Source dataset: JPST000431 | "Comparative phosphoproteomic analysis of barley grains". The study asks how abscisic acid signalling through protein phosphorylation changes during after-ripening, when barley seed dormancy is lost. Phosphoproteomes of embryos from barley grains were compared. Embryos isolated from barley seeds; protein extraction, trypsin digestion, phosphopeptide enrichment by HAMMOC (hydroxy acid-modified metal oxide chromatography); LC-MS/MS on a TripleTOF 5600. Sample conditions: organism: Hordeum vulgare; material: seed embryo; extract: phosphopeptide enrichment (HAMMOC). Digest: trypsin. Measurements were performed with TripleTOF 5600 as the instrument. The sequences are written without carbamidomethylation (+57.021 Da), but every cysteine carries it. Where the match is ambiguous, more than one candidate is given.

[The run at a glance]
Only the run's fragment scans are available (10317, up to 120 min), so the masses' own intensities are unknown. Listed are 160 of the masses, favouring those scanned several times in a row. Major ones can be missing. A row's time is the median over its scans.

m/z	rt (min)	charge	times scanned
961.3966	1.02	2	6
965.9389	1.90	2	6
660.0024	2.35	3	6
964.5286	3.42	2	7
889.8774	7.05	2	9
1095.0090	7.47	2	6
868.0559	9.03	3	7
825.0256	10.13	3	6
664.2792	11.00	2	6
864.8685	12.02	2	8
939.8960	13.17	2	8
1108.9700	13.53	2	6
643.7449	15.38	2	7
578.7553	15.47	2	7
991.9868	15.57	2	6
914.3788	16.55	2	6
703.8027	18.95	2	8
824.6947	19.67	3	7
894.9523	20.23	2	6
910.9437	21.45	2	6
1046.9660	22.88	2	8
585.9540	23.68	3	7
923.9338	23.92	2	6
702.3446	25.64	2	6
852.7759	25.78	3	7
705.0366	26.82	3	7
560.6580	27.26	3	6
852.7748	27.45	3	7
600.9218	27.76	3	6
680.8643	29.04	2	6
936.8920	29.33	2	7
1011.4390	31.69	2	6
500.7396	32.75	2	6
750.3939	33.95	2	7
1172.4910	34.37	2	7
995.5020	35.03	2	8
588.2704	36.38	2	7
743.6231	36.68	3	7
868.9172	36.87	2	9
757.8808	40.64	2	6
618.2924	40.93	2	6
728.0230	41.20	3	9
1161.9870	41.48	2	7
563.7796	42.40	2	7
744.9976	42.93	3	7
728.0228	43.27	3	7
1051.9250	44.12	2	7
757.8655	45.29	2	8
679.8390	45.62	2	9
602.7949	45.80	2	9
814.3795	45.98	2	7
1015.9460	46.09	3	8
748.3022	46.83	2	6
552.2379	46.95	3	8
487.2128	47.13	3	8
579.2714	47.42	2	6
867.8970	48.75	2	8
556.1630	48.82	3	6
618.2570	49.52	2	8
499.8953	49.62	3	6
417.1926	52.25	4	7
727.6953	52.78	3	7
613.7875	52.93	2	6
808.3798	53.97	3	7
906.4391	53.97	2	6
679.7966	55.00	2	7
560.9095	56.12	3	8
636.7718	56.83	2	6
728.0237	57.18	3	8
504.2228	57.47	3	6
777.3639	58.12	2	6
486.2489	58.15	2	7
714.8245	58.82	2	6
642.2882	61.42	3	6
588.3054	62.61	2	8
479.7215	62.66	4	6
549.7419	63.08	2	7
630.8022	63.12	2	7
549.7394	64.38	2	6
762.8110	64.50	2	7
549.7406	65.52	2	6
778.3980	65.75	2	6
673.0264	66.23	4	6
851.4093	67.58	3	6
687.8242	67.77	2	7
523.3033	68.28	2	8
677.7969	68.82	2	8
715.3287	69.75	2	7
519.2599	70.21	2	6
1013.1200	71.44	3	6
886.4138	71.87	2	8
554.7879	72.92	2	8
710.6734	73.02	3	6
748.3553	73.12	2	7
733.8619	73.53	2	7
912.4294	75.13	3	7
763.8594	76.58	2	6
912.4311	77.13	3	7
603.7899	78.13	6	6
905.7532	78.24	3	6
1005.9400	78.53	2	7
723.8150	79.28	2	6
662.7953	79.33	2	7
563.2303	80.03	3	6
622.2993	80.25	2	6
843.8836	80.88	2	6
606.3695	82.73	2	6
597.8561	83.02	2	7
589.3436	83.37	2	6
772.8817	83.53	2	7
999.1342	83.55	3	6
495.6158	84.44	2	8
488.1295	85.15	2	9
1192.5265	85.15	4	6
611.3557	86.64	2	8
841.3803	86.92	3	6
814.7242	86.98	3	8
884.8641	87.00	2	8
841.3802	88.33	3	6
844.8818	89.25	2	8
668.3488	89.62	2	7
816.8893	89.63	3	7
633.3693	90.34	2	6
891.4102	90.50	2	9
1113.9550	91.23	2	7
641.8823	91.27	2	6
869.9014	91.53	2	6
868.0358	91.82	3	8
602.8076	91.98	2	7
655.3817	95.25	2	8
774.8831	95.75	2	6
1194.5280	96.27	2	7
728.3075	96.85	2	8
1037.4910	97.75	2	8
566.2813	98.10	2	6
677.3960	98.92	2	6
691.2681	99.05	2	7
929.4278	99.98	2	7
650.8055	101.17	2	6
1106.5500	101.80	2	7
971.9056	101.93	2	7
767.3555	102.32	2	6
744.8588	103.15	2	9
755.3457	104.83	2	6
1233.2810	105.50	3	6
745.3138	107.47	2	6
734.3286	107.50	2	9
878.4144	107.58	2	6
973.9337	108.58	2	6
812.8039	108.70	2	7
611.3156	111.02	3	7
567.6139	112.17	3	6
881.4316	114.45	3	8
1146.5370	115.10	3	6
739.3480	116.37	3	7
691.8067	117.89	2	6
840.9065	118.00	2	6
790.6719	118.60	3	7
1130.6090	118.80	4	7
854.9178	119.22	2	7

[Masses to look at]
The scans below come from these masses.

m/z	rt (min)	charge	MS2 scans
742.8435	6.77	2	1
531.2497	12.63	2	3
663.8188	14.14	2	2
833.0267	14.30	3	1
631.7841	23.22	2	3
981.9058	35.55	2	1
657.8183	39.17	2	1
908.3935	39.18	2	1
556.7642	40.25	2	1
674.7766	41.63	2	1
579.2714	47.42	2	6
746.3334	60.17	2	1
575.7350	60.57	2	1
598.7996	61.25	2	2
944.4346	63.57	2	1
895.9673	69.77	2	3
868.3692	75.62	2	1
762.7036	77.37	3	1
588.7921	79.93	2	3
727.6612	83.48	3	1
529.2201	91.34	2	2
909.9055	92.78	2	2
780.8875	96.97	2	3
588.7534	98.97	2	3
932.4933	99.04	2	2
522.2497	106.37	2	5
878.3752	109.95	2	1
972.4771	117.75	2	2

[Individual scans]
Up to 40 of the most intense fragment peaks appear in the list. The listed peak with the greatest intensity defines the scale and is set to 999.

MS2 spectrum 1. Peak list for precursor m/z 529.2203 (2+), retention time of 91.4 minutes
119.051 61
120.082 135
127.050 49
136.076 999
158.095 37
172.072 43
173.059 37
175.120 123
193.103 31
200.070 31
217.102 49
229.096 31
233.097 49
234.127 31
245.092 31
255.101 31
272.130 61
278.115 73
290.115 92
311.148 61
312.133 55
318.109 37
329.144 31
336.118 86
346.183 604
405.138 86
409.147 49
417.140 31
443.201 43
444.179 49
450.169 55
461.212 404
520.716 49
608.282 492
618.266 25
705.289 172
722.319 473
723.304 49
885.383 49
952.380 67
Peak labels:
- y1 +R, 175.12
- y3 +GN, 346.18
- y4 +D, 461.21
- y5 +F, 608.28
- y6 +N, 722.32
- y7 +Y, 885.38
- y7++, 443.20
- b3 +DGY, 336.12
- b4 +N, 450.17
- y1-NH3, 158.10
- y2-NH3, 272.13
- y4-NH3, 444.18
- y6-NH3, 705.29
- b3-H2O, 318.11
- precursor-NH3++, 520.72
- GN internal, 172.07
- YN internal, 278.12
- immonium F, 120.08
- immonium Y, 136.08
Sequence: DGYNFDGNR
Estimated probability: 0.99

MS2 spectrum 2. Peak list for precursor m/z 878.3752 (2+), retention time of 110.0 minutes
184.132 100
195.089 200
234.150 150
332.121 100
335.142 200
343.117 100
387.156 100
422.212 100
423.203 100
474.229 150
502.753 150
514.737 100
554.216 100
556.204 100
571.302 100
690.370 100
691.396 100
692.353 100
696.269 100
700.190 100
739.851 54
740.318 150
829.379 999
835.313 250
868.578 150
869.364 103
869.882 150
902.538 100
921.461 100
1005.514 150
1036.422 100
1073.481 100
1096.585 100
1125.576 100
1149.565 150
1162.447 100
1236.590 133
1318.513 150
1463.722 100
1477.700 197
Peak labels:
- y2 +SK, 234.15
- y6, 692.35
- y9 +SAA, 921.46
- y11 +LD, 1149.57
- y12 +S, 1236.59
- b2 +HG, 195.09
- b8, 835.31
- y4-H2O, 474.23
- y15-H3PO4, 1463.72
- b4-H3PO4, 335.14
- precursor-H3PO4++, 829.38
- precursor-H2O++, 869.36
- precursor-NH3++, 869.88
Sequence: HGS[+79.9663]ASSLDSAASLEESK
Estimated probability: 0.45
Close rivals: HGSAS[+79.9663]SLDSAASLEESK, 0.25; HGSASS[+79.9663]LDSAASLEESK, 0.15
The site of the modification is ambiguous.

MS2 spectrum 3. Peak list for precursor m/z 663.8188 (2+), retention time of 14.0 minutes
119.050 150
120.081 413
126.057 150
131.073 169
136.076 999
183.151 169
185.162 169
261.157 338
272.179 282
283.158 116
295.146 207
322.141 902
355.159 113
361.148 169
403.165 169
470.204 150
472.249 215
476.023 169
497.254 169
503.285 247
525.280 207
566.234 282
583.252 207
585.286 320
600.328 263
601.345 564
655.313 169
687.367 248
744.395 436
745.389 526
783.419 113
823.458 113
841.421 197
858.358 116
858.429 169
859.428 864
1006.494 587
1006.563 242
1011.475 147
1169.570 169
Peak labels:
- y3 +GGK, 261.16
- y5 +LE, 503.29
- y6 +P, 600.33
- y7 +S, 687.37
- y8 +G, 744.40
- y9 +N, 858.43
- b3 +TGY, 322.14
- b5 +FN, 583.25
- y9-NH3, 841.42
- b5-NH3, 566.23
- precursor-NH3++, 655.31
- immonium F, 120.08
- immonium Y, 136.08
Sequence: TGYFNGSPLEGGK
Estimated probability: 0.99

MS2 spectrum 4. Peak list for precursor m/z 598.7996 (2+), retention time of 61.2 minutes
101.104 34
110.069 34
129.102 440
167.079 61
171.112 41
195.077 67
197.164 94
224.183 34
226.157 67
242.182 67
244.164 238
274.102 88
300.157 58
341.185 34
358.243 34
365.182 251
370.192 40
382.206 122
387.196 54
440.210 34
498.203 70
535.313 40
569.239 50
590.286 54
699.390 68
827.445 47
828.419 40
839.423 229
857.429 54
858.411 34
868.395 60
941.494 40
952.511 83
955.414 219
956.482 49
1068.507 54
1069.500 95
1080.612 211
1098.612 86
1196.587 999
Peak labels:
- y2 +PK, 244.16
- y4 +SS[+79.9663], 498.20
- y5 +A, 569.24
- y8 +GEL, 868.40
- y9 +S, 955.41
- y10 +I, 1068.51
- b2 +KI, 242.18
- b7, 699.39
- y1-H2O, 129.10
- y2-H2O, 226.16
- y9-H3PO4, 857.43
- b10-H3PO4, 952.51
- precursor-NH3++, 590.29
- SGE internal, 274.10
- GEL internal, 300.16
Sequence: KISGELASS[+79.9663]PK
Estimated probability: 0.80
Close rivals: KISGELAS[+79.9663]SPK, 0.15
The site of the modification is ambiguous.

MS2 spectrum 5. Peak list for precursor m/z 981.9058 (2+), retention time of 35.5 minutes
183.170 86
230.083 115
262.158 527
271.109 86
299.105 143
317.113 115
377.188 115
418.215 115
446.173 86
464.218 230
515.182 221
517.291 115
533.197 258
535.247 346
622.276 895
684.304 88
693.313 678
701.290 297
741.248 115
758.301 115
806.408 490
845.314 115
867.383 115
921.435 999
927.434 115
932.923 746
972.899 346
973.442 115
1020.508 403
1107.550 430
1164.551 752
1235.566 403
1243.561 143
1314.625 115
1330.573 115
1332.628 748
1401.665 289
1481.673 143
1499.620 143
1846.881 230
Peak labels:
- y2 +SR, 262.16
- y3 +D, 377.19
- y4 +S, 464.22
- y5 +A, 535.25
- y6 +S, 622.28
- y7 +A, 693.31
- y8 +L, 806.41
- y9 +D, 921.44
- y10 +V, 1020.51
- y11 +S, 1107.55
- y12 +G, 1164.55
- y13 +A, 1235.57
- y14 +P, 1332.63
- y17++ +SFS[+79.9663], 867.38
- b2 +DN, 230.08
- b3 +S, 317.11
- b15, 1499.62
- y14-H2O, 1314.63
- y15-H3PO4, 1401.67
- b3-H2O, 299.11
- b4-H2O, 446.17
- b5-H3PO4, 533.20
- b7-H3PO4, 701.29
- b8-H3PO4, 758.30
- b13-H3PO4, 1243.56
- b14-H3PO4, 1330.57
- precursor-H3PO4++, 932.92
- precursor-H2O++, 972.90
Sequence: DNSFS[+79.9663]PAGSVDLASASDSR
Estimated probability: 0.99

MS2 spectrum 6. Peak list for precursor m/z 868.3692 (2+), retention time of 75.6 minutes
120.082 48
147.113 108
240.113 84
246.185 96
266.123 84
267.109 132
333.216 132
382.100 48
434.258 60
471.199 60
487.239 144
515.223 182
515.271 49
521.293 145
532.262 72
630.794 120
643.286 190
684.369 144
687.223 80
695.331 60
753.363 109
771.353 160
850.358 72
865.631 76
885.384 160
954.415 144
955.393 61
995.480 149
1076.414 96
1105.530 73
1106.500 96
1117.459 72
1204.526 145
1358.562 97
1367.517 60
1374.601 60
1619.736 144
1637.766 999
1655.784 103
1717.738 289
Peak labels:
- y1 +K, 147.11
- y2 +V, 246.19
- y3 +S, 333.22
- y4 +T, 434.26
- y5 +S, 521.29
- y6 +Y, 684.37
- y11, 1358.56
- b4, 515.22
- b5 +Q, 643.29
- b6 +Q, 771.35
- b7 +N, 885.38
- y9-H3PO4, 995.48
- y9-NH3, 1076.41
- y11-H3PO4++, 630.79
- y12-H3PO4++, 695.33
- b8-H3PO4, 954.42
- b9-H3PO4, 1117.46
- HQ internal, 266.12
- EH internal, 267.11
- immonium F, 120.08
Sequence: FTEHQQNS[+79.9663]YSTSVK
Estimated probability: 0.98

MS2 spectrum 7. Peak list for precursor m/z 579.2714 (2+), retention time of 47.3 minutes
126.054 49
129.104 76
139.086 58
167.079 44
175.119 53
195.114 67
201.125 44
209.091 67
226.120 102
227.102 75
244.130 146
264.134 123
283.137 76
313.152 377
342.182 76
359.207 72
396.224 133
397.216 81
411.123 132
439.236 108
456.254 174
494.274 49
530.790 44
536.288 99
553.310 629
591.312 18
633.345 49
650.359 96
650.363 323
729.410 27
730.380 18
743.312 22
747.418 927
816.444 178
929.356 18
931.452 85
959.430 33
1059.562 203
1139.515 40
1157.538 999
Peak labels:
- y1 +R, 175.12
- y3 +PS, 359.21
- y4 +P, 456.25
- y5 +P, 553.31
- y6 +P, 650.36
- y7 +P, 747.42
- b2 +KD, 244.13
- b3 +S[+79.9663], 411.12
- y3-NH3, 342.18
- y4-NH3, 439.24
- y5-NH3, 536.29
- y6-NH3, 633.35
- y7-H2O, 729.41
- y7-NH3, 730.38
- y8-H3PO4, 816.44
- y9-H3PO4, 931.45
- b2-H2O, 226.12
- b2-NH3, 227.10
- b3-H3PO4, 313.15
- precursor, 1157.54
- PP internal, 195.11
Sequence: KDS[+79.9663]PPPPPSR
Estimated probability: 0.99

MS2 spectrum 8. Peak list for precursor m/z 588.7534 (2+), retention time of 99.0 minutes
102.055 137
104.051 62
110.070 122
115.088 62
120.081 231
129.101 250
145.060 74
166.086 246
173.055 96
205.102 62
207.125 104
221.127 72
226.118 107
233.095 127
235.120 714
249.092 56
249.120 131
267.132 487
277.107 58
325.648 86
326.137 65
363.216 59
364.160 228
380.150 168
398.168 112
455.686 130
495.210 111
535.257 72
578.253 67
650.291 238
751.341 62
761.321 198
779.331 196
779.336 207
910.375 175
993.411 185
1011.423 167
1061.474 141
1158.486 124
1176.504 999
Peak labels:
- y1 +F, 166.09
- y2 +T, 267.13
- y3 +M, 398.17
- y6 +PHE, 761.32
- y9 +GDK, 1061.47
- b2 +DG, 173.06
- b6, 650.29
- b6++, 325.65
- b7 +E, 779.33
- b8 +M, 910.38
- b8++, 455.69
- b9 +T, 1011.42
- y2-H2O, 249.12
- b5-H2O, 495.21
- b9-H2O, 993.41
- a2, 145.06
- a7, 751.34
- precursor, 1176.50
- MT-CO internal, 205.10
- PH-CO internal, 207.13
- MT internal, 233.10
- PH internal, 235.12
- KPH internal, 363.22
- PHE internal, 364.16
- immonium E, 102.06
- immonium M, 104.05
- immonium H, 110.07
- immonium F, 120.08
Sequence: DGDKPHEMTF
Estimated probability: 0.99

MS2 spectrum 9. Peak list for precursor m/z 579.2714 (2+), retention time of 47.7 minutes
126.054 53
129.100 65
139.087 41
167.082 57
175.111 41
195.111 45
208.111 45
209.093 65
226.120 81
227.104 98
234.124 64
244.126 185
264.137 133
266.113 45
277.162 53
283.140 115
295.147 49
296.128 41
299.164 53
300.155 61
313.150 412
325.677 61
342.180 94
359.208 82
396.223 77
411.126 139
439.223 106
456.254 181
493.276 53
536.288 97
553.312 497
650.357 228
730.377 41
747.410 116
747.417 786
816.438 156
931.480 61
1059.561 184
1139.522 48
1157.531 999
Same precursor as scan 7 and at about the same time. Shared peaks include scan 7's b2, b3, y3, y4, y5, y6 and y7.
Peak labels:
- y3 +PSR, 359.21
- y4 +P, 456.25
- y5 +P, 553.31
- y5++, 277.16
- y6 +P, 650.36
- y7 +P, 747.42
- b2 +KD, 244.13
- b3 +S[+79.9663], 411.13
- y3-NH3, 342.18
- y4-NH3, 439.22
- y5-NH3, 536.29
- y7-NH3, 730.38
- y8-H3PO4, 816.44
- y9-H3PO4, 931.48
- b2-H2O, 226.12
- b2-NH3, 227.10
- b3-H3PO4, 313.15
- precursor, 1157.53
- PP internal, 195.11
Sequence: KDS[+79.9663]PPPPPSR
Estimated probability: 0.99

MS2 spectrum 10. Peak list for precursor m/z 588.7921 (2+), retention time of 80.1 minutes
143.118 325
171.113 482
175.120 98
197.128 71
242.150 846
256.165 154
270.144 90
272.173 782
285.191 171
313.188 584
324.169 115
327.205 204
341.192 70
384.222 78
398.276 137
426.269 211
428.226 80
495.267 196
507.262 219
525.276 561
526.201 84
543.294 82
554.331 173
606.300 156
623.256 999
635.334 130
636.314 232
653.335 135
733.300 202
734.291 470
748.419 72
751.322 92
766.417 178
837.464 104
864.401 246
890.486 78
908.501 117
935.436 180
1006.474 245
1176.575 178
Peak labels:
- y1 +R, 175.12
- y2 +P, 272.17
- y4 +SS[+79.9663], 526.20
- y5 +P, 623.26
- y6 +Q, 751.32
- y7 +I, 864.40
- y8 +A, 935.44
- y9 +A, 1006.47
- b2 +AV, 171.11
- b3 +A, 242.15
- b4 +A, 313.19
- b5 +I, 426.27
- b6 +Q, 554.33
- y3-H3PO4, 341.19
- y4-H3PO4, 428.23
- y5-H3PO4, 525.28
- y6-H3PO4, 653.34
- y6-H2O, 733.30
- y6-NH3, 734.29
- y7-H3PO4, 766.42
- y8-H3PO4, 837.46
- y9-H3PO4, 908.50
- a2, 143.12
- a4, 285.19
- a5, 398.28
- precursor, 1176.58
- AAI internal, 256.17
Sequence: AVAAIQPSS[+79.9663]PR
Estimated probability: 0.95

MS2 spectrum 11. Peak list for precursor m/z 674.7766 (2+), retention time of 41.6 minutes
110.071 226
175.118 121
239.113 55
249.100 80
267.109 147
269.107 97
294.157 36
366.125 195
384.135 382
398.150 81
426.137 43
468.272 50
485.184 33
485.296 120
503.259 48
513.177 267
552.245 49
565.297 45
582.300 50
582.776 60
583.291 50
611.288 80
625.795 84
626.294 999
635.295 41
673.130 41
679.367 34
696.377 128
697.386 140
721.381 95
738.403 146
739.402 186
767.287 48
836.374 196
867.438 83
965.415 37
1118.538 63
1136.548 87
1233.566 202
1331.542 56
Peak labels:
- y1 +R, 175.12
- y4 +PGR, 485.30
- y7 +PSS[+79.9663], 836.37
- y8 +E, 965.42
- b3 +DMH, 384.14
- b4 +E, 513.18
- y4-NH3, 468.27
- y7-H3PO4, 738.40
- y8-H3PO4, 867.44
- b3-H2O, 366.13
- a4, 485.18
- precursor-H3PO4++, 625.80
- MHE internal, 398.15
- immonium H, 110.07
Sequence: DMHEPSS[+79.9663]PGRR
Estimated probability: 0.75
Close rivals: DMHEPS[+79.9663]SPGRR, 0.15
The site of the modification is ambiguous.

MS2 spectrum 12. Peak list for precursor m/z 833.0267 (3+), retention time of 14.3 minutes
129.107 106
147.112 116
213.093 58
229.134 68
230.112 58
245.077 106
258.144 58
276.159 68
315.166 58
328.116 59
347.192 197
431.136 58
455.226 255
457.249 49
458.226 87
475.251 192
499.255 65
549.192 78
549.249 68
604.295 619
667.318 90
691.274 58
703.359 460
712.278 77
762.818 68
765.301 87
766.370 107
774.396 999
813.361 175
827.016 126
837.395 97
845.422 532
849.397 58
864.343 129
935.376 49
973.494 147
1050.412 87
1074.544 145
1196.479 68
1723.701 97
Peak labels:
- y1 +K, 147.11
- y2 +E, 276.16
- y3 +A, 347.19
- y4 +Q, 475.25
- y5 +E, 604.30
- y6 +V, 703.36
- y7 +A, 774.40
- y8 +A, 845.42
- y9 +Q, 973.49
- y10 +T, 1074.54
- b3 +KAD, 315.17
- b8, 864.34
- b9 +A, 935.38
- b10 +D, 1050.41
- b13++ +EDE, 712.28
- b16 +TQA, 1723.70
- y2-H2O, 258.14
- y4-H2O, 457.25
- y4-NH3, 458.23
- b5-H3PO4, 455.23
- b7-H3PO4, 667.32
- b8-H3PO4, 766.37
- b9-H3PO4, 837.40
- b16-H3PO4++, 813.36
- precursor-H2O+++, 827.02
- TQ internal, 230.11
- DE internal, 245.08
Sequence: KADS[+79.9663]APDVADEDETQAAVEQAEK
Estimated probability: 0.99

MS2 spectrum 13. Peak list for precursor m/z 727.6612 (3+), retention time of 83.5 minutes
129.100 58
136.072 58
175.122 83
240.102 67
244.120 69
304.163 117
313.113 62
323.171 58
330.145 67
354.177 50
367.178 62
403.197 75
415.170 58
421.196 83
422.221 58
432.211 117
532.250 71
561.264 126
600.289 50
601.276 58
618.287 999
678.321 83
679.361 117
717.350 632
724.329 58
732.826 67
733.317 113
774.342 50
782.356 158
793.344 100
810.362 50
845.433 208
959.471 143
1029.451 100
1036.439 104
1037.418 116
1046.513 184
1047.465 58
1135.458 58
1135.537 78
Peak labels:
- y1 +R, 175.12
- y2 +E, 304.16
- y4 +EQ, 561.26
- y5 +G, 618.29
- y6 +V, 717.35
- y7 +Q, 845.43
- y8 +N, 959.47
- y9 +S, 1046.51
- b5, 678.32
- b6 +D, 793.34
- b8 +QD, 1036.44
- b12++, 732.83
- b13++ +V, 782.36
- y5-H2O, 600.29
- y9-NH3, 1029.45
- b3-H2O, 403.20
- b4-NH3, 532.25
- SNQ internal, 330.15
Sequence: KYEQEDQDVSNQVGEQER
Estimated probability: 0.99

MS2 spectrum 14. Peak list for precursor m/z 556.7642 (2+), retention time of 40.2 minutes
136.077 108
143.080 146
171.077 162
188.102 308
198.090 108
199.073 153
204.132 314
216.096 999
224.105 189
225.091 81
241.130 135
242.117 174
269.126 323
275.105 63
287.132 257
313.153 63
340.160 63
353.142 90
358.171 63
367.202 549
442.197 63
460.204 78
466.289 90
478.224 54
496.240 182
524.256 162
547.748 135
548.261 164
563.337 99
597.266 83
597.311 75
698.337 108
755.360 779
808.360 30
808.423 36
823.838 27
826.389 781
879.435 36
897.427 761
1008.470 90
Peak labels:
- y2 +GK, 204.13
- y3 +Y, 367.20
- y4 +E, 496.24
- y6 +TT, 698.34
- y7 +G, 755.36
- y8 +A, 826.39
- y9 +A, 897.43
- b2 +NT, 216.10
- b3 +A, 287.13
- b4 +A, 358.17
- y4-H2O, 478.22
- y9-H2O, 879.44
- b2-H2O, 198.09
- b2-NH3, 199.07
- b3-H2O, 269.13
- b4-H2O, 340.16
- a2, 188.10
- precursor-NH3++, 548.26
- AA internal, 143.08
- immonium Y, 136.08
Sequence: NTAAGTTEYGK
Estimated probability: 0.99

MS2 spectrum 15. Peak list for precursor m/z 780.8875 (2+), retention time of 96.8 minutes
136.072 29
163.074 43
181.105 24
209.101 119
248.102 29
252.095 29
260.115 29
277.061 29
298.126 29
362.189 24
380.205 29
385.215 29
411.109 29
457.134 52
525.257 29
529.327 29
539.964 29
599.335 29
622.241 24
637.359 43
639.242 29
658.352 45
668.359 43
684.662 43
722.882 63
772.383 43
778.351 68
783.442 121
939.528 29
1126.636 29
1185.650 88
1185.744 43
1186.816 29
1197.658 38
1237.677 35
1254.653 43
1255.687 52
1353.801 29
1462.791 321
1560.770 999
Peak labels:
- y7, 783.44
- y8 +R, 939.53
- b2 +HA, 209.10
- b5 +S[+79.9663]FV, 622.24
- b6 +R, 778.35
- a2, 181.11
- precursor-NH3++, 772.38
- precursor, 1560.77
Sequence: HAS[+79.9663]FVRPPLNNTK
Estimated probability: 0.90

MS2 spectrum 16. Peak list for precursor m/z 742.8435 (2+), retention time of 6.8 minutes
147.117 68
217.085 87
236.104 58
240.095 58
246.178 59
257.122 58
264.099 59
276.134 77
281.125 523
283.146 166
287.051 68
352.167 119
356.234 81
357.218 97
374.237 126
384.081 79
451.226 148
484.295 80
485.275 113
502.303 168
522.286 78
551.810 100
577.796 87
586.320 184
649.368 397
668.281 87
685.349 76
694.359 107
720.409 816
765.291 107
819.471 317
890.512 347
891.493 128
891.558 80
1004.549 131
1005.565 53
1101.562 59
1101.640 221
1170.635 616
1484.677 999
Peak labels:
- y2 +VK, 246.18
- y3 +Q, 374.24
- y4 +Q, 502.30
- y5 +F, 649.37
- y6 +A, 720.41
- y7 +V, 819.47
- y8 +A, 890.51
- y9 +N, 1004.55
- b2 +DT, 217.09
- b3 +S[+79.9663], 384.08
- b7, 765.29
- y3-NH3, 357.22
- y4-NH3, 485.28
- y11-H3PO4, 1170.64
- precursor, 1484.68
- FQ internal, 276.13
Sequence: DTS[+79.9663]PNAVAFQQVK
Estimated probability: 0.95

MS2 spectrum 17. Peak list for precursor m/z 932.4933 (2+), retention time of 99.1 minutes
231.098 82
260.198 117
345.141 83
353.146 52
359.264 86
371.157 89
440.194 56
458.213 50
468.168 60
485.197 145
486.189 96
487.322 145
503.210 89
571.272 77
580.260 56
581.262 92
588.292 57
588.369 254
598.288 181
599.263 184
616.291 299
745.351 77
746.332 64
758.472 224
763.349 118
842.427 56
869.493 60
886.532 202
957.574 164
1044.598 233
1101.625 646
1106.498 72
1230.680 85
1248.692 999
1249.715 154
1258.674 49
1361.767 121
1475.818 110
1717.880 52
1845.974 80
Peak labels:
- y2 +LK, 260.20
- y3 +V, 359.26
- y4 +Q, 487.32
- y5 +T, 588.37
- y7 +GL, 758.47
- y8 +Q, 886.53
- y9 +A, 957.57
- y10 +S, 1044.60
- y11 +G, 1101.63
- y12 +F, 1248.69
- y13 +I, 1361.77
- y14 +N, 1475.82
- b5, 503.21
- b6 +I, 616.29
- b7 +F, 763.35
- b11, 1106.50
- b17, 1717.88
- y8-NH3, 869.49
- y12-H2O, 1230.68
- b4-H2O, 371.16
- b5-H2O, 485.20
- b5-NH3, 486.19
- b6-H2O, 598.29
- b6-NH3, 599.26
- b7-H2O, 745.35
- b7-NH3, 746.33
- TE internal, 231.10
- TEN internal, 345.14
Sequence: SATENIFGSAQGLTQVLK
Estimated probability: 0.99

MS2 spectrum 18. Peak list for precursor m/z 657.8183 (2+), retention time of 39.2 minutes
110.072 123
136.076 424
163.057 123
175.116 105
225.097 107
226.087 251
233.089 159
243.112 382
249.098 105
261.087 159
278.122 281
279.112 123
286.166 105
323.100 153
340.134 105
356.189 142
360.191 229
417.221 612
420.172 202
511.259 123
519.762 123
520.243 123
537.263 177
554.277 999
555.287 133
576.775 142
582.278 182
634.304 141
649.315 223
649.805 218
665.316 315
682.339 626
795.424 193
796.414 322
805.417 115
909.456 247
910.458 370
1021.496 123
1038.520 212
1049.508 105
Peak labels:
- y1 +R, 175.12
- y5, 417.22
- y6 +H, 554.28
- y7 +Q, 682.34
- y8 +L, 795.42
- y9 +N, 909.46
- y6-NH3, 537.26
- y7-NH3, 665.32
- b2-NH3, 261.09
- precursor-NH3++, 649.32
- immonium H, 110.07
- immonium Y, 136.08
Sequence: YNQNLQHGGGAR
Estimated probability: 0.99

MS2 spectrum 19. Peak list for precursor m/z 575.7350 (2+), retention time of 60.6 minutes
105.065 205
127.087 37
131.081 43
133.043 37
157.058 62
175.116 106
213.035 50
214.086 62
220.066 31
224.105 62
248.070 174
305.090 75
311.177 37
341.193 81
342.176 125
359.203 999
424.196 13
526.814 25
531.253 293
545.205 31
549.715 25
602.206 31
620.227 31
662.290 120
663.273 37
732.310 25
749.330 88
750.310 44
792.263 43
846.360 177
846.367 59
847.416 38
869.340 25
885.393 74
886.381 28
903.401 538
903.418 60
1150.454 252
Peak labels:
- y1 +R, 175.12
- y3 +PS, 359.20
- y5 +GD, 531.25
- y6 +M, 662.29
- y7 +S, 749.33
- y8 +P, 846.37
- y9 +G, 903.40
- b2 +SC, 248.07
- b3 +G, 305.09
- b6 +PSM, 620.23
- b8 +GD, 792.26
- y3-H2O, 341.19
- y3-NH3, 342.18
- y7-NH3, 732.31
- y9-H2O, 885.39
- y9-NH3, 886.38
- b6-H2O, 602.21
- precursor, 1150.45
- immonium C(cam), 133.04
Sequence: SCGPSMGDPSR
Estimated probability: 0.99

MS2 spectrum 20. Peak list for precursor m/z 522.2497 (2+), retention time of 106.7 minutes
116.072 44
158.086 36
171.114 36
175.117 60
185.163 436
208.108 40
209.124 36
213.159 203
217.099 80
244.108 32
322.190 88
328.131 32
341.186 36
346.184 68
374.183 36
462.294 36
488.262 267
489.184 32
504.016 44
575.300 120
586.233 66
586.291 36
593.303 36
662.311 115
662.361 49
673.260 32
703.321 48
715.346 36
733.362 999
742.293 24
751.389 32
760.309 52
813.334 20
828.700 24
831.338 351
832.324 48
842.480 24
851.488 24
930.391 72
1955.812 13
Peak labels:
- y1 +R, 175.12
- y2 +F, 322.19
- y3 +S[+79.9663], 489.18
- y4 +P, 586.23
- y5 +S, 673.26
- y6 +S, 760.31
- y7 +A, 831.34
- y8 +V, 930.39
- b2 +LV, 213.16
- y4-H3PO4, 488.26
- y5-H3PO4, 575.30
- y5-H2O++, 328.13
- y6-H2O, 742.29
- y7-H3PO4, 733.36
- y7-H2O, 813.33
- a2, 185.16
- VA internal, 171.11
Sequence: LVASSPS[+79.9663]FR
Estimated probability: 0.99

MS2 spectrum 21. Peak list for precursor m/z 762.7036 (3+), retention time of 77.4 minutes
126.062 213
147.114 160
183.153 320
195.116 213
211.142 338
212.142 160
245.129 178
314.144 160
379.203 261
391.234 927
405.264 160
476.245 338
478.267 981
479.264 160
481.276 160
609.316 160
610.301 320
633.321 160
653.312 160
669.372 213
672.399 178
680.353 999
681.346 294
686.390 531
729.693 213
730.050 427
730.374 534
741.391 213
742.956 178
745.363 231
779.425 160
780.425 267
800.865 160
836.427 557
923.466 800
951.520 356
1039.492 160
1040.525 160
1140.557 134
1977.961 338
Peak labels:
- y1 +K, 147.11
- y3 +PF, 391.23
- y4 +S, 478.27
- y5 +M, 609.32
- y6 +A, 680.35
- y7 +V, 779.43
- y8 +G, 836.43
- y9 +S, 923.47
- b2 +LP, 211.14
- b7, 686.39
- y13-H3PO4++, 653.31
- b10-H3PO4, 951.52
- PF internal, 245.13
- y7 iso1, 780.43
Sequence: LPPPPPSPVS[+79.9663]PTDSGVAMSPFK as its M+1 isotope
Estimated probability: 0.95

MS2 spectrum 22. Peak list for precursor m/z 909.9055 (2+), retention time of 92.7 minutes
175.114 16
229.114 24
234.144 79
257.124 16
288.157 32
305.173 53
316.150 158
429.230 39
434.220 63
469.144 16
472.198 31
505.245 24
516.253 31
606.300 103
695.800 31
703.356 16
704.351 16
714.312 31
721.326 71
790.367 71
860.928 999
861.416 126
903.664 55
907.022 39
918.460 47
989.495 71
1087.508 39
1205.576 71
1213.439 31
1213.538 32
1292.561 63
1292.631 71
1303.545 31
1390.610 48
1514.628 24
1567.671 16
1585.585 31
Peak labels:
- y2 +SK, 234.14
- y4 +EA, 434.22
- y6 +TA, 606.30
- y7 +D, 721.33
- y12, 1303.55
- y13++ +S, 695.80
- b3 +SDL, 316.15
- b4 +I, 429.23
- b14, 1514.63
- y8-H3PO4, 790.37
- y9-H3PO4, 918.46
- y10-H3PO4, 989.50
- y12-H3PO4, 1205.58
- y14-H3PO4++, 703.36
- b15-H2O, 1567.67
- a3, 288.16
- precursor-H3PO4++, 860.93
Sequence: SDLISSEAKS[+79.9663]DTAEASK
Estimated probability: 0.95

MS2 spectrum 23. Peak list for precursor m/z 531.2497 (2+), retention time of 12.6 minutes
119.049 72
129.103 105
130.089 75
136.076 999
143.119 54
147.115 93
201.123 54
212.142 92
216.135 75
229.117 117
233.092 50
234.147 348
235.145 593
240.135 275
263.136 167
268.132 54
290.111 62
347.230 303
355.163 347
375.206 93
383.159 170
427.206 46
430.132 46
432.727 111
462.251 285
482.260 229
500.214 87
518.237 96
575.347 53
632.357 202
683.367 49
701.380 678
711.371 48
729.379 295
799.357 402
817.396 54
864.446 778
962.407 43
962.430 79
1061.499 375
Peak labels:
- y1 +K, 147.12
- y2 +S, 234.15
- y3 +L, 347.23
- y4 +D, 462.25
- y5 +I, 575.35
- y6 +G, 632.36
- y7 +S[+79.9663], 799.36
- y8 +Y, 962.43
- b2 +VY, 263.14
- b3 +S[+79.9663], 430.13
- y1-H2O, 129.10
- y1-NH3, 130.09
- y2-H2O, 216.14
- y7-H3PO4, 701.38
- y8-H3PO4, 864.45
- y8-H3PO4++, 432.73
- b8-H3PO4, 817.40
- a2, 235.15
- precursor-H3PO4++, 482.26
- LS internal, 201.12
- ID internal, 229.12
- immonium Y, 136.08
Sequence: VYS[+79.9663]GIDLSK
Estimated probability: 0.99

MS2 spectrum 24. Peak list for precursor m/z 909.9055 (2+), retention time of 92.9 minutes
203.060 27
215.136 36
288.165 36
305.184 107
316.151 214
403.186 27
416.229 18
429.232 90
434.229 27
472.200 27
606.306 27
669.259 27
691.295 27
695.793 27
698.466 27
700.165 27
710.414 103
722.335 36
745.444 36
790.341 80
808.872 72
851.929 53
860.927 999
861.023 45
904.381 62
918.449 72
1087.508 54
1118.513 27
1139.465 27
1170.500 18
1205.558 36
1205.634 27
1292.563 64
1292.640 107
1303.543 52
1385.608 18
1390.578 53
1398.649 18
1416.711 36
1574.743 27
Same precursor as scan 22 and at about the same time. The peaks in common include that scan's b3, b4, y4, y6, y12 and y13++.
Peak labels:
- y3 +ASK, 305.18
- y4 +E, 434.23
- y6 +TA, 606.31
- y12, 1303.54
- y13 +S, 1390.58
- y13++, 695.79
- y15++ +LI, 808.87
- b3 +SDL, 316.15
- b4 +I, 429.23
- b13, 1385.61
- y9-H3PO4, 918.45
- y11-H3PO4, 1118.51
- y12-H3PO4, 1205.56
- b16-H3PO4, 1574.74
- precursor-H3PO4++, 860.93
Sequence: SDLISSEAKS[+79.9663]DTAEASK
Estimated probability: 0.90
Close rivals: SDLISS[+79.9663]EAKSDTAEASK, 0.05
The site of the modification is ambiguous.

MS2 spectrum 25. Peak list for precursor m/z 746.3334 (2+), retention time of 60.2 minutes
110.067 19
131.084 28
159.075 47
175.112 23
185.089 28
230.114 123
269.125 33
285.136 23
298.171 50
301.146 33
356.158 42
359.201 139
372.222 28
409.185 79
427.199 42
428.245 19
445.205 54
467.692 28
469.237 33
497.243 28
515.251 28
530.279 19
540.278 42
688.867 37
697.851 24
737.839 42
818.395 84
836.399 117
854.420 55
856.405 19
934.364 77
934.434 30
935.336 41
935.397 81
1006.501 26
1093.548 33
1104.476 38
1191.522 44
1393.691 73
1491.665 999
Peak labels: -
Sequence: unknown

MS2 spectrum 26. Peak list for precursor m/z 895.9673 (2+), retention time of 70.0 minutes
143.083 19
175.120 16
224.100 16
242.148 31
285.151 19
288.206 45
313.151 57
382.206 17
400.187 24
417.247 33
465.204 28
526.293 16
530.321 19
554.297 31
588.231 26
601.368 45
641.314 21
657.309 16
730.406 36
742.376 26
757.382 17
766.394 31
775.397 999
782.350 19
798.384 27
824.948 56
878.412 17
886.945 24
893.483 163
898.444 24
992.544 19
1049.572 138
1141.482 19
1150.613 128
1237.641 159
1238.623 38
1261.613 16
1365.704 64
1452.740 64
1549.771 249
Peak labels:
- y1 +R, 175.12
- y2 +L, 288.21
- y3 +E, 417.25
- y4 +L, 530.32
- y5 +A, 601.37
- y6 +E, 730.41
- y7 +Y, 893.48
- y8 +V, 992.54
- y9 +G, 1049.57
- y10 +T, 1150.61
- y11 +S, 1237.64
- y13 +GA, 1365.70
- y14 +S, 1452.74
- y15 +P, 1549.77
- y15++, 775.40
- b2 +AA, 143.08
- b3 +V, 242.15
- b7, 554.30
- b8 +S, 641.31
- b9 +T, 742.38
- b14, 1261.61
- y15-H2O++, 766.39
- precursor-H2O++, 886.95
- PSGA internal, 313.15
- PSGAS internal, 400.19
Sequence: AAVPSGASTGVYEALELR
Estimated probability: 0.99

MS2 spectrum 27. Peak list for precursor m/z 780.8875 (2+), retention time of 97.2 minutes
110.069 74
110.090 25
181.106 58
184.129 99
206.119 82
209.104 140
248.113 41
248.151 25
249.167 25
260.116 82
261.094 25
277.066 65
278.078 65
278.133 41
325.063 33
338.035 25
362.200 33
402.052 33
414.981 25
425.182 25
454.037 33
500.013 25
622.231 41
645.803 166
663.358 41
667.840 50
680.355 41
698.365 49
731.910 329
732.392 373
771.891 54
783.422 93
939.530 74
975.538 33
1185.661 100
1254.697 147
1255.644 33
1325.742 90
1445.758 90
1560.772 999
The same precursor as scan 15 and at about the same time. The peaks in common include that scan's b2, b5 and y8.
Peak labels:
- y3 +NTK, 362.20
- y7, 783.42
- y8 +R, 939.53
- y10 +FV, 1185.66
- b2 +HA, 209.10
- b5 +S[+79.9663]FV, 622.23
- y11-H3PO4, 1254.70
- y12-H3PO4++, 663.36
- b4-H3PO4, 425.18
- b6-H3PO4, 680.36
- a2, 181.11
- immonium H, 110.07
Sequence: HAS[+79.9663]FVRPPLNNTK
Estimated probability: 0.99

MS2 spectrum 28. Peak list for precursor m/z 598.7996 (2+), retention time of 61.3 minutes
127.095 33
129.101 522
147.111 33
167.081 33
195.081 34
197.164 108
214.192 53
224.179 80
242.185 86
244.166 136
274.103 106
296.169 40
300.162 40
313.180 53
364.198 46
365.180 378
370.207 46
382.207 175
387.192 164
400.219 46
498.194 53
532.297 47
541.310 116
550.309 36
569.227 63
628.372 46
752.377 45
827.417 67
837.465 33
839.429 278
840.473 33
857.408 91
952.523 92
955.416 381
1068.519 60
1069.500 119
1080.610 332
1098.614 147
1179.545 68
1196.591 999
Peak labels:
- y1 +K, 147.11
- y2 +P, 244.17
- y4 +SS[+79.9663], 498.19
- y5 +A, 569.23
- y9, 955.42
- b2 +KI, 242.19
- b6, 628.37
- y1-H2O, 129.10
- y4-H3PO4, 400.22
- b2-H2O, 224.18
- b10-H3PO4, 952.52
- a2, 214.19
- precursor, 1196.59
- SGE internal, 274.10
Sequence: KISGELASS[+79.9663]PK
Estimated probability: 0.75
Close rivals: KISGELAS[+79.9663]SPK, 0.20
The site of the modification is ambiguous.

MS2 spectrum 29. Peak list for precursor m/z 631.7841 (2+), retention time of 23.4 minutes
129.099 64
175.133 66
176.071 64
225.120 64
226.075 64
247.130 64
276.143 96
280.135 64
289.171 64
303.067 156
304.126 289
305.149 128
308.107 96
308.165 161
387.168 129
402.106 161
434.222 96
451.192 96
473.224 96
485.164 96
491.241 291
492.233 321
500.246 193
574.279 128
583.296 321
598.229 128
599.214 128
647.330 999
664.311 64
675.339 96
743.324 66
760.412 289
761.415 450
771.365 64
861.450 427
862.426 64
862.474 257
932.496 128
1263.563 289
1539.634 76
Peak labels:
- y4, 434.22
- y5 +G, 491.24
- y7 +GV, 647.33
- y8 +L, 760.41
- y10 +AT, 932.50
- b3 +S[+79.9663]YA, 402.11
- b3-H3PO4, 304.13
- b5-H2O, 598.23
Sequence: S[+79.9663]YATLGVGGMAR
Estimated probability: 0.95

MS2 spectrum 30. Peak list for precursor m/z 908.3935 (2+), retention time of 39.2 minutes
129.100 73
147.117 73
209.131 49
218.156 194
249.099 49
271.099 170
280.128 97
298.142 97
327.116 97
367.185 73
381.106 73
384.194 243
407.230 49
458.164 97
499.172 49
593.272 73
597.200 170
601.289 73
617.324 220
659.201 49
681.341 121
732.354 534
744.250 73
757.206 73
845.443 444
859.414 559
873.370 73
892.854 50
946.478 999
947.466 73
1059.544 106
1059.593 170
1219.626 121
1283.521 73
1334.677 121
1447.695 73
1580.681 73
Peak labels:
- y6, 617.32
- y7 +D, 732.35
- y8 +L, 845.44
- y9 +T, 946.48
- y13, 1447.70
- b5, 597.20
- y11-H2O++, 601.29
- b3-H3PO4, 271.10
- b4-H3PO4, 384.19
- b8-H3PO4, 873.37
- precursor-H3PO4++, 859.41
Sequence: S[+79.9663]NSLDCITLDGDQVAK
Estimated probability: 0.55
Close rivals: SNS[+79.9663]LDCITLDGDQVAK, 0.30
The site of the modification is ambiguous.

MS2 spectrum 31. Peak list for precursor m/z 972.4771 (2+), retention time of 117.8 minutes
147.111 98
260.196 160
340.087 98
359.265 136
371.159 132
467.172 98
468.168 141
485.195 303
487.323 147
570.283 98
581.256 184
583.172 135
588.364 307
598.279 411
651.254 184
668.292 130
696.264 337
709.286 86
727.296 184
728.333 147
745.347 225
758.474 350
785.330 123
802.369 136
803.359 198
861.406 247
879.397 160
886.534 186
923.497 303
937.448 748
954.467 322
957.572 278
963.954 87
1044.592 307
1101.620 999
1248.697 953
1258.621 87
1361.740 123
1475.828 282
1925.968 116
Compared with scan 17, this peptide measures about 79.97 Da heavier. Recurring here: scan 17's y5, y7, y8, y9, y10, y11, y12 and y14. Moved by the same mass: scan 17's b5 to 583.17, b6 to 696.26.
Peak labels:
- y1 +K, 147.11
- y2 +L, 260.20
- y3 +V, 359.27
- y4 +Q, 487.32
- y5 +T, 588.36
- y7 +GL, 758.47
- y8 +Q, 886.53
- y9 +A, 957.57
- y10 +S, 1044.59
- y11 +G, 1101.62
- y12 +F, 1248.70
- y14 +NI, 1475.83
- b3 +S[+79.9663]AT, 340.09
- b5 +EN, 583.17
- b6 +I, 696.26
- b4-H3PO4, 371.16
- b5-H3PO4, 485.20
- b6-H3PO4, 598.28
- b7-H3PO4, 745.35
- b8-H3PO4, 802.37
- b13-H3PO4, 1258.62
- precursor-H3PO4++, 923.50
- precursor-NH3++, 963.95
Sequence: S[+79.9663]ATENIFGSAQGLTQVLK
Estimated probability: 0.85
Close rivals: SAT[+79.9663]ENIFGSAQGLTQVLK, 0.15
The site of the modification is ambiguous.

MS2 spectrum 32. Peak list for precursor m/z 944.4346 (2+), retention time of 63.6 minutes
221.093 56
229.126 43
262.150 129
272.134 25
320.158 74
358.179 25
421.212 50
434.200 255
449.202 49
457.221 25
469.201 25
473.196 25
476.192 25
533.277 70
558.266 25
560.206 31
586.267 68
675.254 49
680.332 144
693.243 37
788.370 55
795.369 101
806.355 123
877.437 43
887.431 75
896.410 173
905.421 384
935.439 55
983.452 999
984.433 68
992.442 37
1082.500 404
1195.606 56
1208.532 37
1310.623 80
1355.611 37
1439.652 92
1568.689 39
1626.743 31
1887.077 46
Peak labels:
- y2 +SR, 262.15
- y4 +GD, 434.20
- y5 +V, 533.28
- y6 +F, 680.33
- y7 +D, 795.37
- y8 +T, 896.41
- y9 +S, 983.45
- y10 +V, 1082.50
- y11 +L, 1195.61
- y12 +D, 1310.62
- y13 +E, 1439.65
- y14 +E, 1568.69
- b2 +GY, 221.09
- b3 +V, 320.16
- b4 +E, 449.20
- b7 +EDL, 806.36
- b8 +V, 905.42
- b9 +S, 992.44
- b11 +TD, 1208.53
- b12 +F, 1355.61
- b15 +VGD, 1626.74
- b6-H2O, 675.25
- b8-H2O, 887.43
- precursor-H2O++, 935.44
Sequence: GYVEEDLVSTDFVGDSR
Estimated probability: 0.99

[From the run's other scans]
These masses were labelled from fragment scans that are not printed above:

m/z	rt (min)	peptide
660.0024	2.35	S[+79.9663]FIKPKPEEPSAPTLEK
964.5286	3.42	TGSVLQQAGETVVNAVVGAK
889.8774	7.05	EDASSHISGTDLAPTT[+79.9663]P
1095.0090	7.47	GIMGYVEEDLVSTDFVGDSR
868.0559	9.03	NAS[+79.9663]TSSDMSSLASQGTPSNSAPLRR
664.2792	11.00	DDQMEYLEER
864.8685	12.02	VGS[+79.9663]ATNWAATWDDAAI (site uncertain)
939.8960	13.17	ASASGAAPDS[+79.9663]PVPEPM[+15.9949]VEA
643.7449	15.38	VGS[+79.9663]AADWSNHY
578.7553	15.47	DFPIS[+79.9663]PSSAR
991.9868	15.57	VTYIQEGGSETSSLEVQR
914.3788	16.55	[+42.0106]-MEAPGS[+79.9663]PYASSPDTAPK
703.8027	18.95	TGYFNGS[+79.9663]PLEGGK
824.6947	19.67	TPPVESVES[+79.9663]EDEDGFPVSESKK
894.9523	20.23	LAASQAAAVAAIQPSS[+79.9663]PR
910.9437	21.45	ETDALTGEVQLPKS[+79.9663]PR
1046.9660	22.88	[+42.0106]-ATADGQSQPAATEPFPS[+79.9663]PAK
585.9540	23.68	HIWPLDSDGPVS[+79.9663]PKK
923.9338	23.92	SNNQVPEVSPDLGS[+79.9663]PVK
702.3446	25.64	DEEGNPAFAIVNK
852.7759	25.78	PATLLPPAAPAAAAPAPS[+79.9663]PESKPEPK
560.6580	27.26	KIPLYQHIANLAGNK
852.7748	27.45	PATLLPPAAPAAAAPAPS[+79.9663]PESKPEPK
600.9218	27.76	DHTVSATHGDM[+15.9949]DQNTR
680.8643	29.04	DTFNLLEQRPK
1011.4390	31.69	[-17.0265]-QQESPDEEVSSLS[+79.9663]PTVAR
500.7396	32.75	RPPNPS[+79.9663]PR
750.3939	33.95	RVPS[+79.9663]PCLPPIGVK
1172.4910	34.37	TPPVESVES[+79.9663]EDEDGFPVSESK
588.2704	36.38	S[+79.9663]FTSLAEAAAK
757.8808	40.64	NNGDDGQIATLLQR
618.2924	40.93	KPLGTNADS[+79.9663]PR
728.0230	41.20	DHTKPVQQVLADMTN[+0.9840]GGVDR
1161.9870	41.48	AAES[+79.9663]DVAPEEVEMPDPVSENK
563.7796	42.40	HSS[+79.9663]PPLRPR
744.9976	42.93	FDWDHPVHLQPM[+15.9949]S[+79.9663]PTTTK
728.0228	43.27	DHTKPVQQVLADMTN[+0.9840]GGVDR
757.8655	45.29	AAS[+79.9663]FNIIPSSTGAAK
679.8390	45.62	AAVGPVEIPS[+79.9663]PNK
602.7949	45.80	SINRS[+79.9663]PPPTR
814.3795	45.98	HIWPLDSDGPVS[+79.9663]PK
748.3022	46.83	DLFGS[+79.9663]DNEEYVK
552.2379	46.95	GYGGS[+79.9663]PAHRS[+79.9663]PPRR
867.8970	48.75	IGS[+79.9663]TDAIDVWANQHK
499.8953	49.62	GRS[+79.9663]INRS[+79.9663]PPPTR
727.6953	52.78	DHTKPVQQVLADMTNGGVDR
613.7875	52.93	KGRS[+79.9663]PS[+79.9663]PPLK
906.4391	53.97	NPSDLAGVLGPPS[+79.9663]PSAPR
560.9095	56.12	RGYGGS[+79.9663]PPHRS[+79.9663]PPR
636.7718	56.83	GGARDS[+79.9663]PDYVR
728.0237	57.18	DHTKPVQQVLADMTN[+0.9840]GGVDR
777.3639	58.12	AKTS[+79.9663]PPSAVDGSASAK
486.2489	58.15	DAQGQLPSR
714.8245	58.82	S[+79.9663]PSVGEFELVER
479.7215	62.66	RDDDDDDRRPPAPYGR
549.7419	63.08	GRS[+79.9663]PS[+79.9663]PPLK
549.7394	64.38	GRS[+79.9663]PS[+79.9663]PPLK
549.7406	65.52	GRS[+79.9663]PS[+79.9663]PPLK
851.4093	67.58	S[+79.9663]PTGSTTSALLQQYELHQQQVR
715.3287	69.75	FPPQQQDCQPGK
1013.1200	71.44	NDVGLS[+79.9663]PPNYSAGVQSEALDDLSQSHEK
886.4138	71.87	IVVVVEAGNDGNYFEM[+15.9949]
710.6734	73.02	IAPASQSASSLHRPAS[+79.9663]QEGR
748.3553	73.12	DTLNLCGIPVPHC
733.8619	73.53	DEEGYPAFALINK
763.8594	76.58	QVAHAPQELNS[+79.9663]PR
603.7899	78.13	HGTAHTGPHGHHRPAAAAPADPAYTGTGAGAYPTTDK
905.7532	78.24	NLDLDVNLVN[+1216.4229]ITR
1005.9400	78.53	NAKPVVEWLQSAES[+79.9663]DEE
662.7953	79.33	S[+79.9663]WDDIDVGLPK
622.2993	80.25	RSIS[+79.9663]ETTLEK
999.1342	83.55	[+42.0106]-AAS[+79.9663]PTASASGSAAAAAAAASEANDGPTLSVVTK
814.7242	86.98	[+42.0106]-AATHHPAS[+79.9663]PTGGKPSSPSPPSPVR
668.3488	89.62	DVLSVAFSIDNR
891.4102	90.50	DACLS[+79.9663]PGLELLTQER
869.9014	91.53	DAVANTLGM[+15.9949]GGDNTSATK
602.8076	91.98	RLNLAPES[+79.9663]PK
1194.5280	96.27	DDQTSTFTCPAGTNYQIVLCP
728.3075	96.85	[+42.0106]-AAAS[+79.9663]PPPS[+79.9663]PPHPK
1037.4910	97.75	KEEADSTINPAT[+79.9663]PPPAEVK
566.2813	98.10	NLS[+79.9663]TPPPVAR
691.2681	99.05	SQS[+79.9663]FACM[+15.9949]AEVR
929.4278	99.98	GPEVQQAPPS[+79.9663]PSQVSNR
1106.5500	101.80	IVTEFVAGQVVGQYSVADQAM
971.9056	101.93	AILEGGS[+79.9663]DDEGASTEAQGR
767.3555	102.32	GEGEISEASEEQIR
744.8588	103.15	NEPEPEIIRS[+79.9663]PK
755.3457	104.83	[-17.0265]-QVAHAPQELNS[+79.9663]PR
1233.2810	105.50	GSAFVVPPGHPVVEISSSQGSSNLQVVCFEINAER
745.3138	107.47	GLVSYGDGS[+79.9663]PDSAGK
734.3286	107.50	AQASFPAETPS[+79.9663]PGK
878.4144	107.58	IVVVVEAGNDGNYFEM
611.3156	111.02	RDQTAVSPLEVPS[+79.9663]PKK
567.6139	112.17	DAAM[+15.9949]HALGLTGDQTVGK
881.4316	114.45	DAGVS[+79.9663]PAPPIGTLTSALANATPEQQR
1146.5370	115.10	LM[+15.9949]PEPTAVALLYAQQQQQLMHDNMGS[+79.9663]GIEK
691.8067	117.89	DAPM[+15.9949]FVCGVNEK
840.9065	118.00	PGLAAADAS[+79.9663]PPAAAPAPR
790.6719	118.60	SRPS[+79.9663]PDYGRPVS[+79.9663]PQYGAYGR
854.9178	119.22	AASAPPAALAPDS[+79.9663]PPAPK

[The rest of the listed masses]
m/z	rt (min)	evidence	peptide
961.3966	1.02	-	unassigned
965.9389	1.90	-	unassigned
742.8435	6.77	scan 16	DTS[+79.9663]PNAVAFQQVK
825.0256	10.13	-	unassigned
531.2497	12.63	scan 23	VYS[+79.9663]GIDLSK
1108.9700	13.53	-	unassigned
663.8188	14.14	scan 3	TGYFNGSPLEGGK
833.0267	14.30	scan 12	KADS[+79.9663]APDVADEDETQAAVEQAEK
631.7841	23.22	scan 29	S[+79.9663]YATLGVGGMAR
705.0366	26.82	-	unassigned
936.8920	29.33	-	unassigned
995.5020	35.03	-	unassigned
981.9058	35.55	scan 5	DNSFS[+79.9663]PAGSVDLASASDSR
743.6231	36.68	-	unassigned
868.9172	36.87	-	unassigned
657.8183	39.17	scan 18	YNQNLQHGGGAR
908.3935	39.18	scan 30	S[+79.9663]NSLDCITLDGDQVAK (site uncertain)
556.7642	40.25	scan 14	NTAAGTTEYGK
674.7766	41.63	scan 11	DMHEPSS[+79.9663]PGRR (site uncertain)
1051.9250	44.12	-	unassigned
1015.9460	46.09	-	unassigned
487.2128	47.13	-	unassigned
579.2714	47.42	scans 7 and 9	KDS[+79.9663]PPPPPSR
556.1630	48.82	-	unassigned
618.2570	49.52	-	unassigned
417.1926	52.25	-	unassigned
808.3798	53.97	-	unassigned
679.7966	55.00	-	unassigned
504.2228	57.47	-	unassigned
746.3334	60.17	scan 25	unassigned
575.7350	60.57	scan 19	SCGPSMGDPSR
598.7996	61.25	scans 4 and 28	KISGELASS[+79.9663]PK (site uncertain)
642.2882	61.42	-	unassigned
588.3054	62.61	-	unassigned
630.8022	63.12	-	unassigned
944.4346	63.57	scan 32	GYVEEDLVSTDFVGDSR
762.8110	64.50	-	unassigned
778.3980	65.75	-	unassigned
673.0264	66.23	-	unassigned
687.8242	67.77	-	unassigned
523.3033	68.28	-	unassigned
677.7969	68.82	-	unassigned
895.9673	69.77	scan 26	AAVPSGASTGVYEALELR
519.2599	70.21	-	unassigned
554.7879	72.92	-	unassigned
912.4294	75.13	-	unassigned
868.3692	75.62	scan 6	FTEHQQNS[+79.9663]YSTSVK
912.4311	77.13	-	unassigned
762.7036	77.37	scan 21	LPPPPPSPVS[+79.9663]PTDSGVAMSPFK as its M+1 isotope
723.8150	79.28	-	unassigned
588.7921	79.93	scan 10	AVAAIQPSS[+79.9663]PR
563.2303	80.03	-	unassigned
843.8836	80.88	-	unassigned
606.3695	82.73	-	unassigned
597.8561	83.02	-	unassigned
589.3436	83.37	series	probably a PEG-type polymer or detergent, in a series with steps of C2H4O
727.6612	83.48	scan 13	KYEQEDQDVSNQVGEQER
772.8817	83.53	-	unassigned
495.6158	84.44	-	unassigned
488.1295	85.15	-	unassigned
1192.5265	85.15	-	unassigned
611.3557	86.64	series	probably a PEG-type polymer or detergent, in a series with steps of C2H4O
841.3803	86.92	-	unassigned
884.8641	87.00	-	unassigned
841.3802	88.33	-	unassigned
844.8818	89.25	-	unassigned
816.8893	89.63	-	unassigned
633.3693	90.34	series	probably a PEG-type polymer or detergent, in a series with steps of C2H4O
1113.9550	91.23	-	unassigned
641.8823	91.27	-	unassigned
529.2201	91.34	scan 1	DGYNFDGNR
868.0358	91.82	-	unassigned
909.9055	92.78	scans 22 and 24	SDLISSEAKS[+79.9663]DTAEASK
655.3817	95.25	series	probably a PEG-type polymer or detergent, in a series with steps of C2H4O
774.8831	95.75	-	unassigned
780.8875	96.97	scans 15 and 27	HAS[+79.9663]FVRPPLNNTK
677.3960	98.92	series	probably a PEG-type polymer or detergent, in a series with steps of C2H4O
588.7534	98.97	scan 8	DGDKPHEMTF
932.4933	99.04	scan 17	SATENIFGSAQGLTQVLK
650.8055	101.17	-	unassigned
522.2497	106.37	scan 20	LVASSPS[+79.9663]FR
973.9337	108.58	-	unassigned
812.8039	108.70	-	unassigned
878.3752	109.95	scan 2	HGS[+79.9663]ASSLDSAASLEESK (site uncertain)
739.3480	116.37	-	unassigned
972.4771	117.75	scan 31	S[+79.9663]ATENIFGSAQGLTQVLK (site uncertain)
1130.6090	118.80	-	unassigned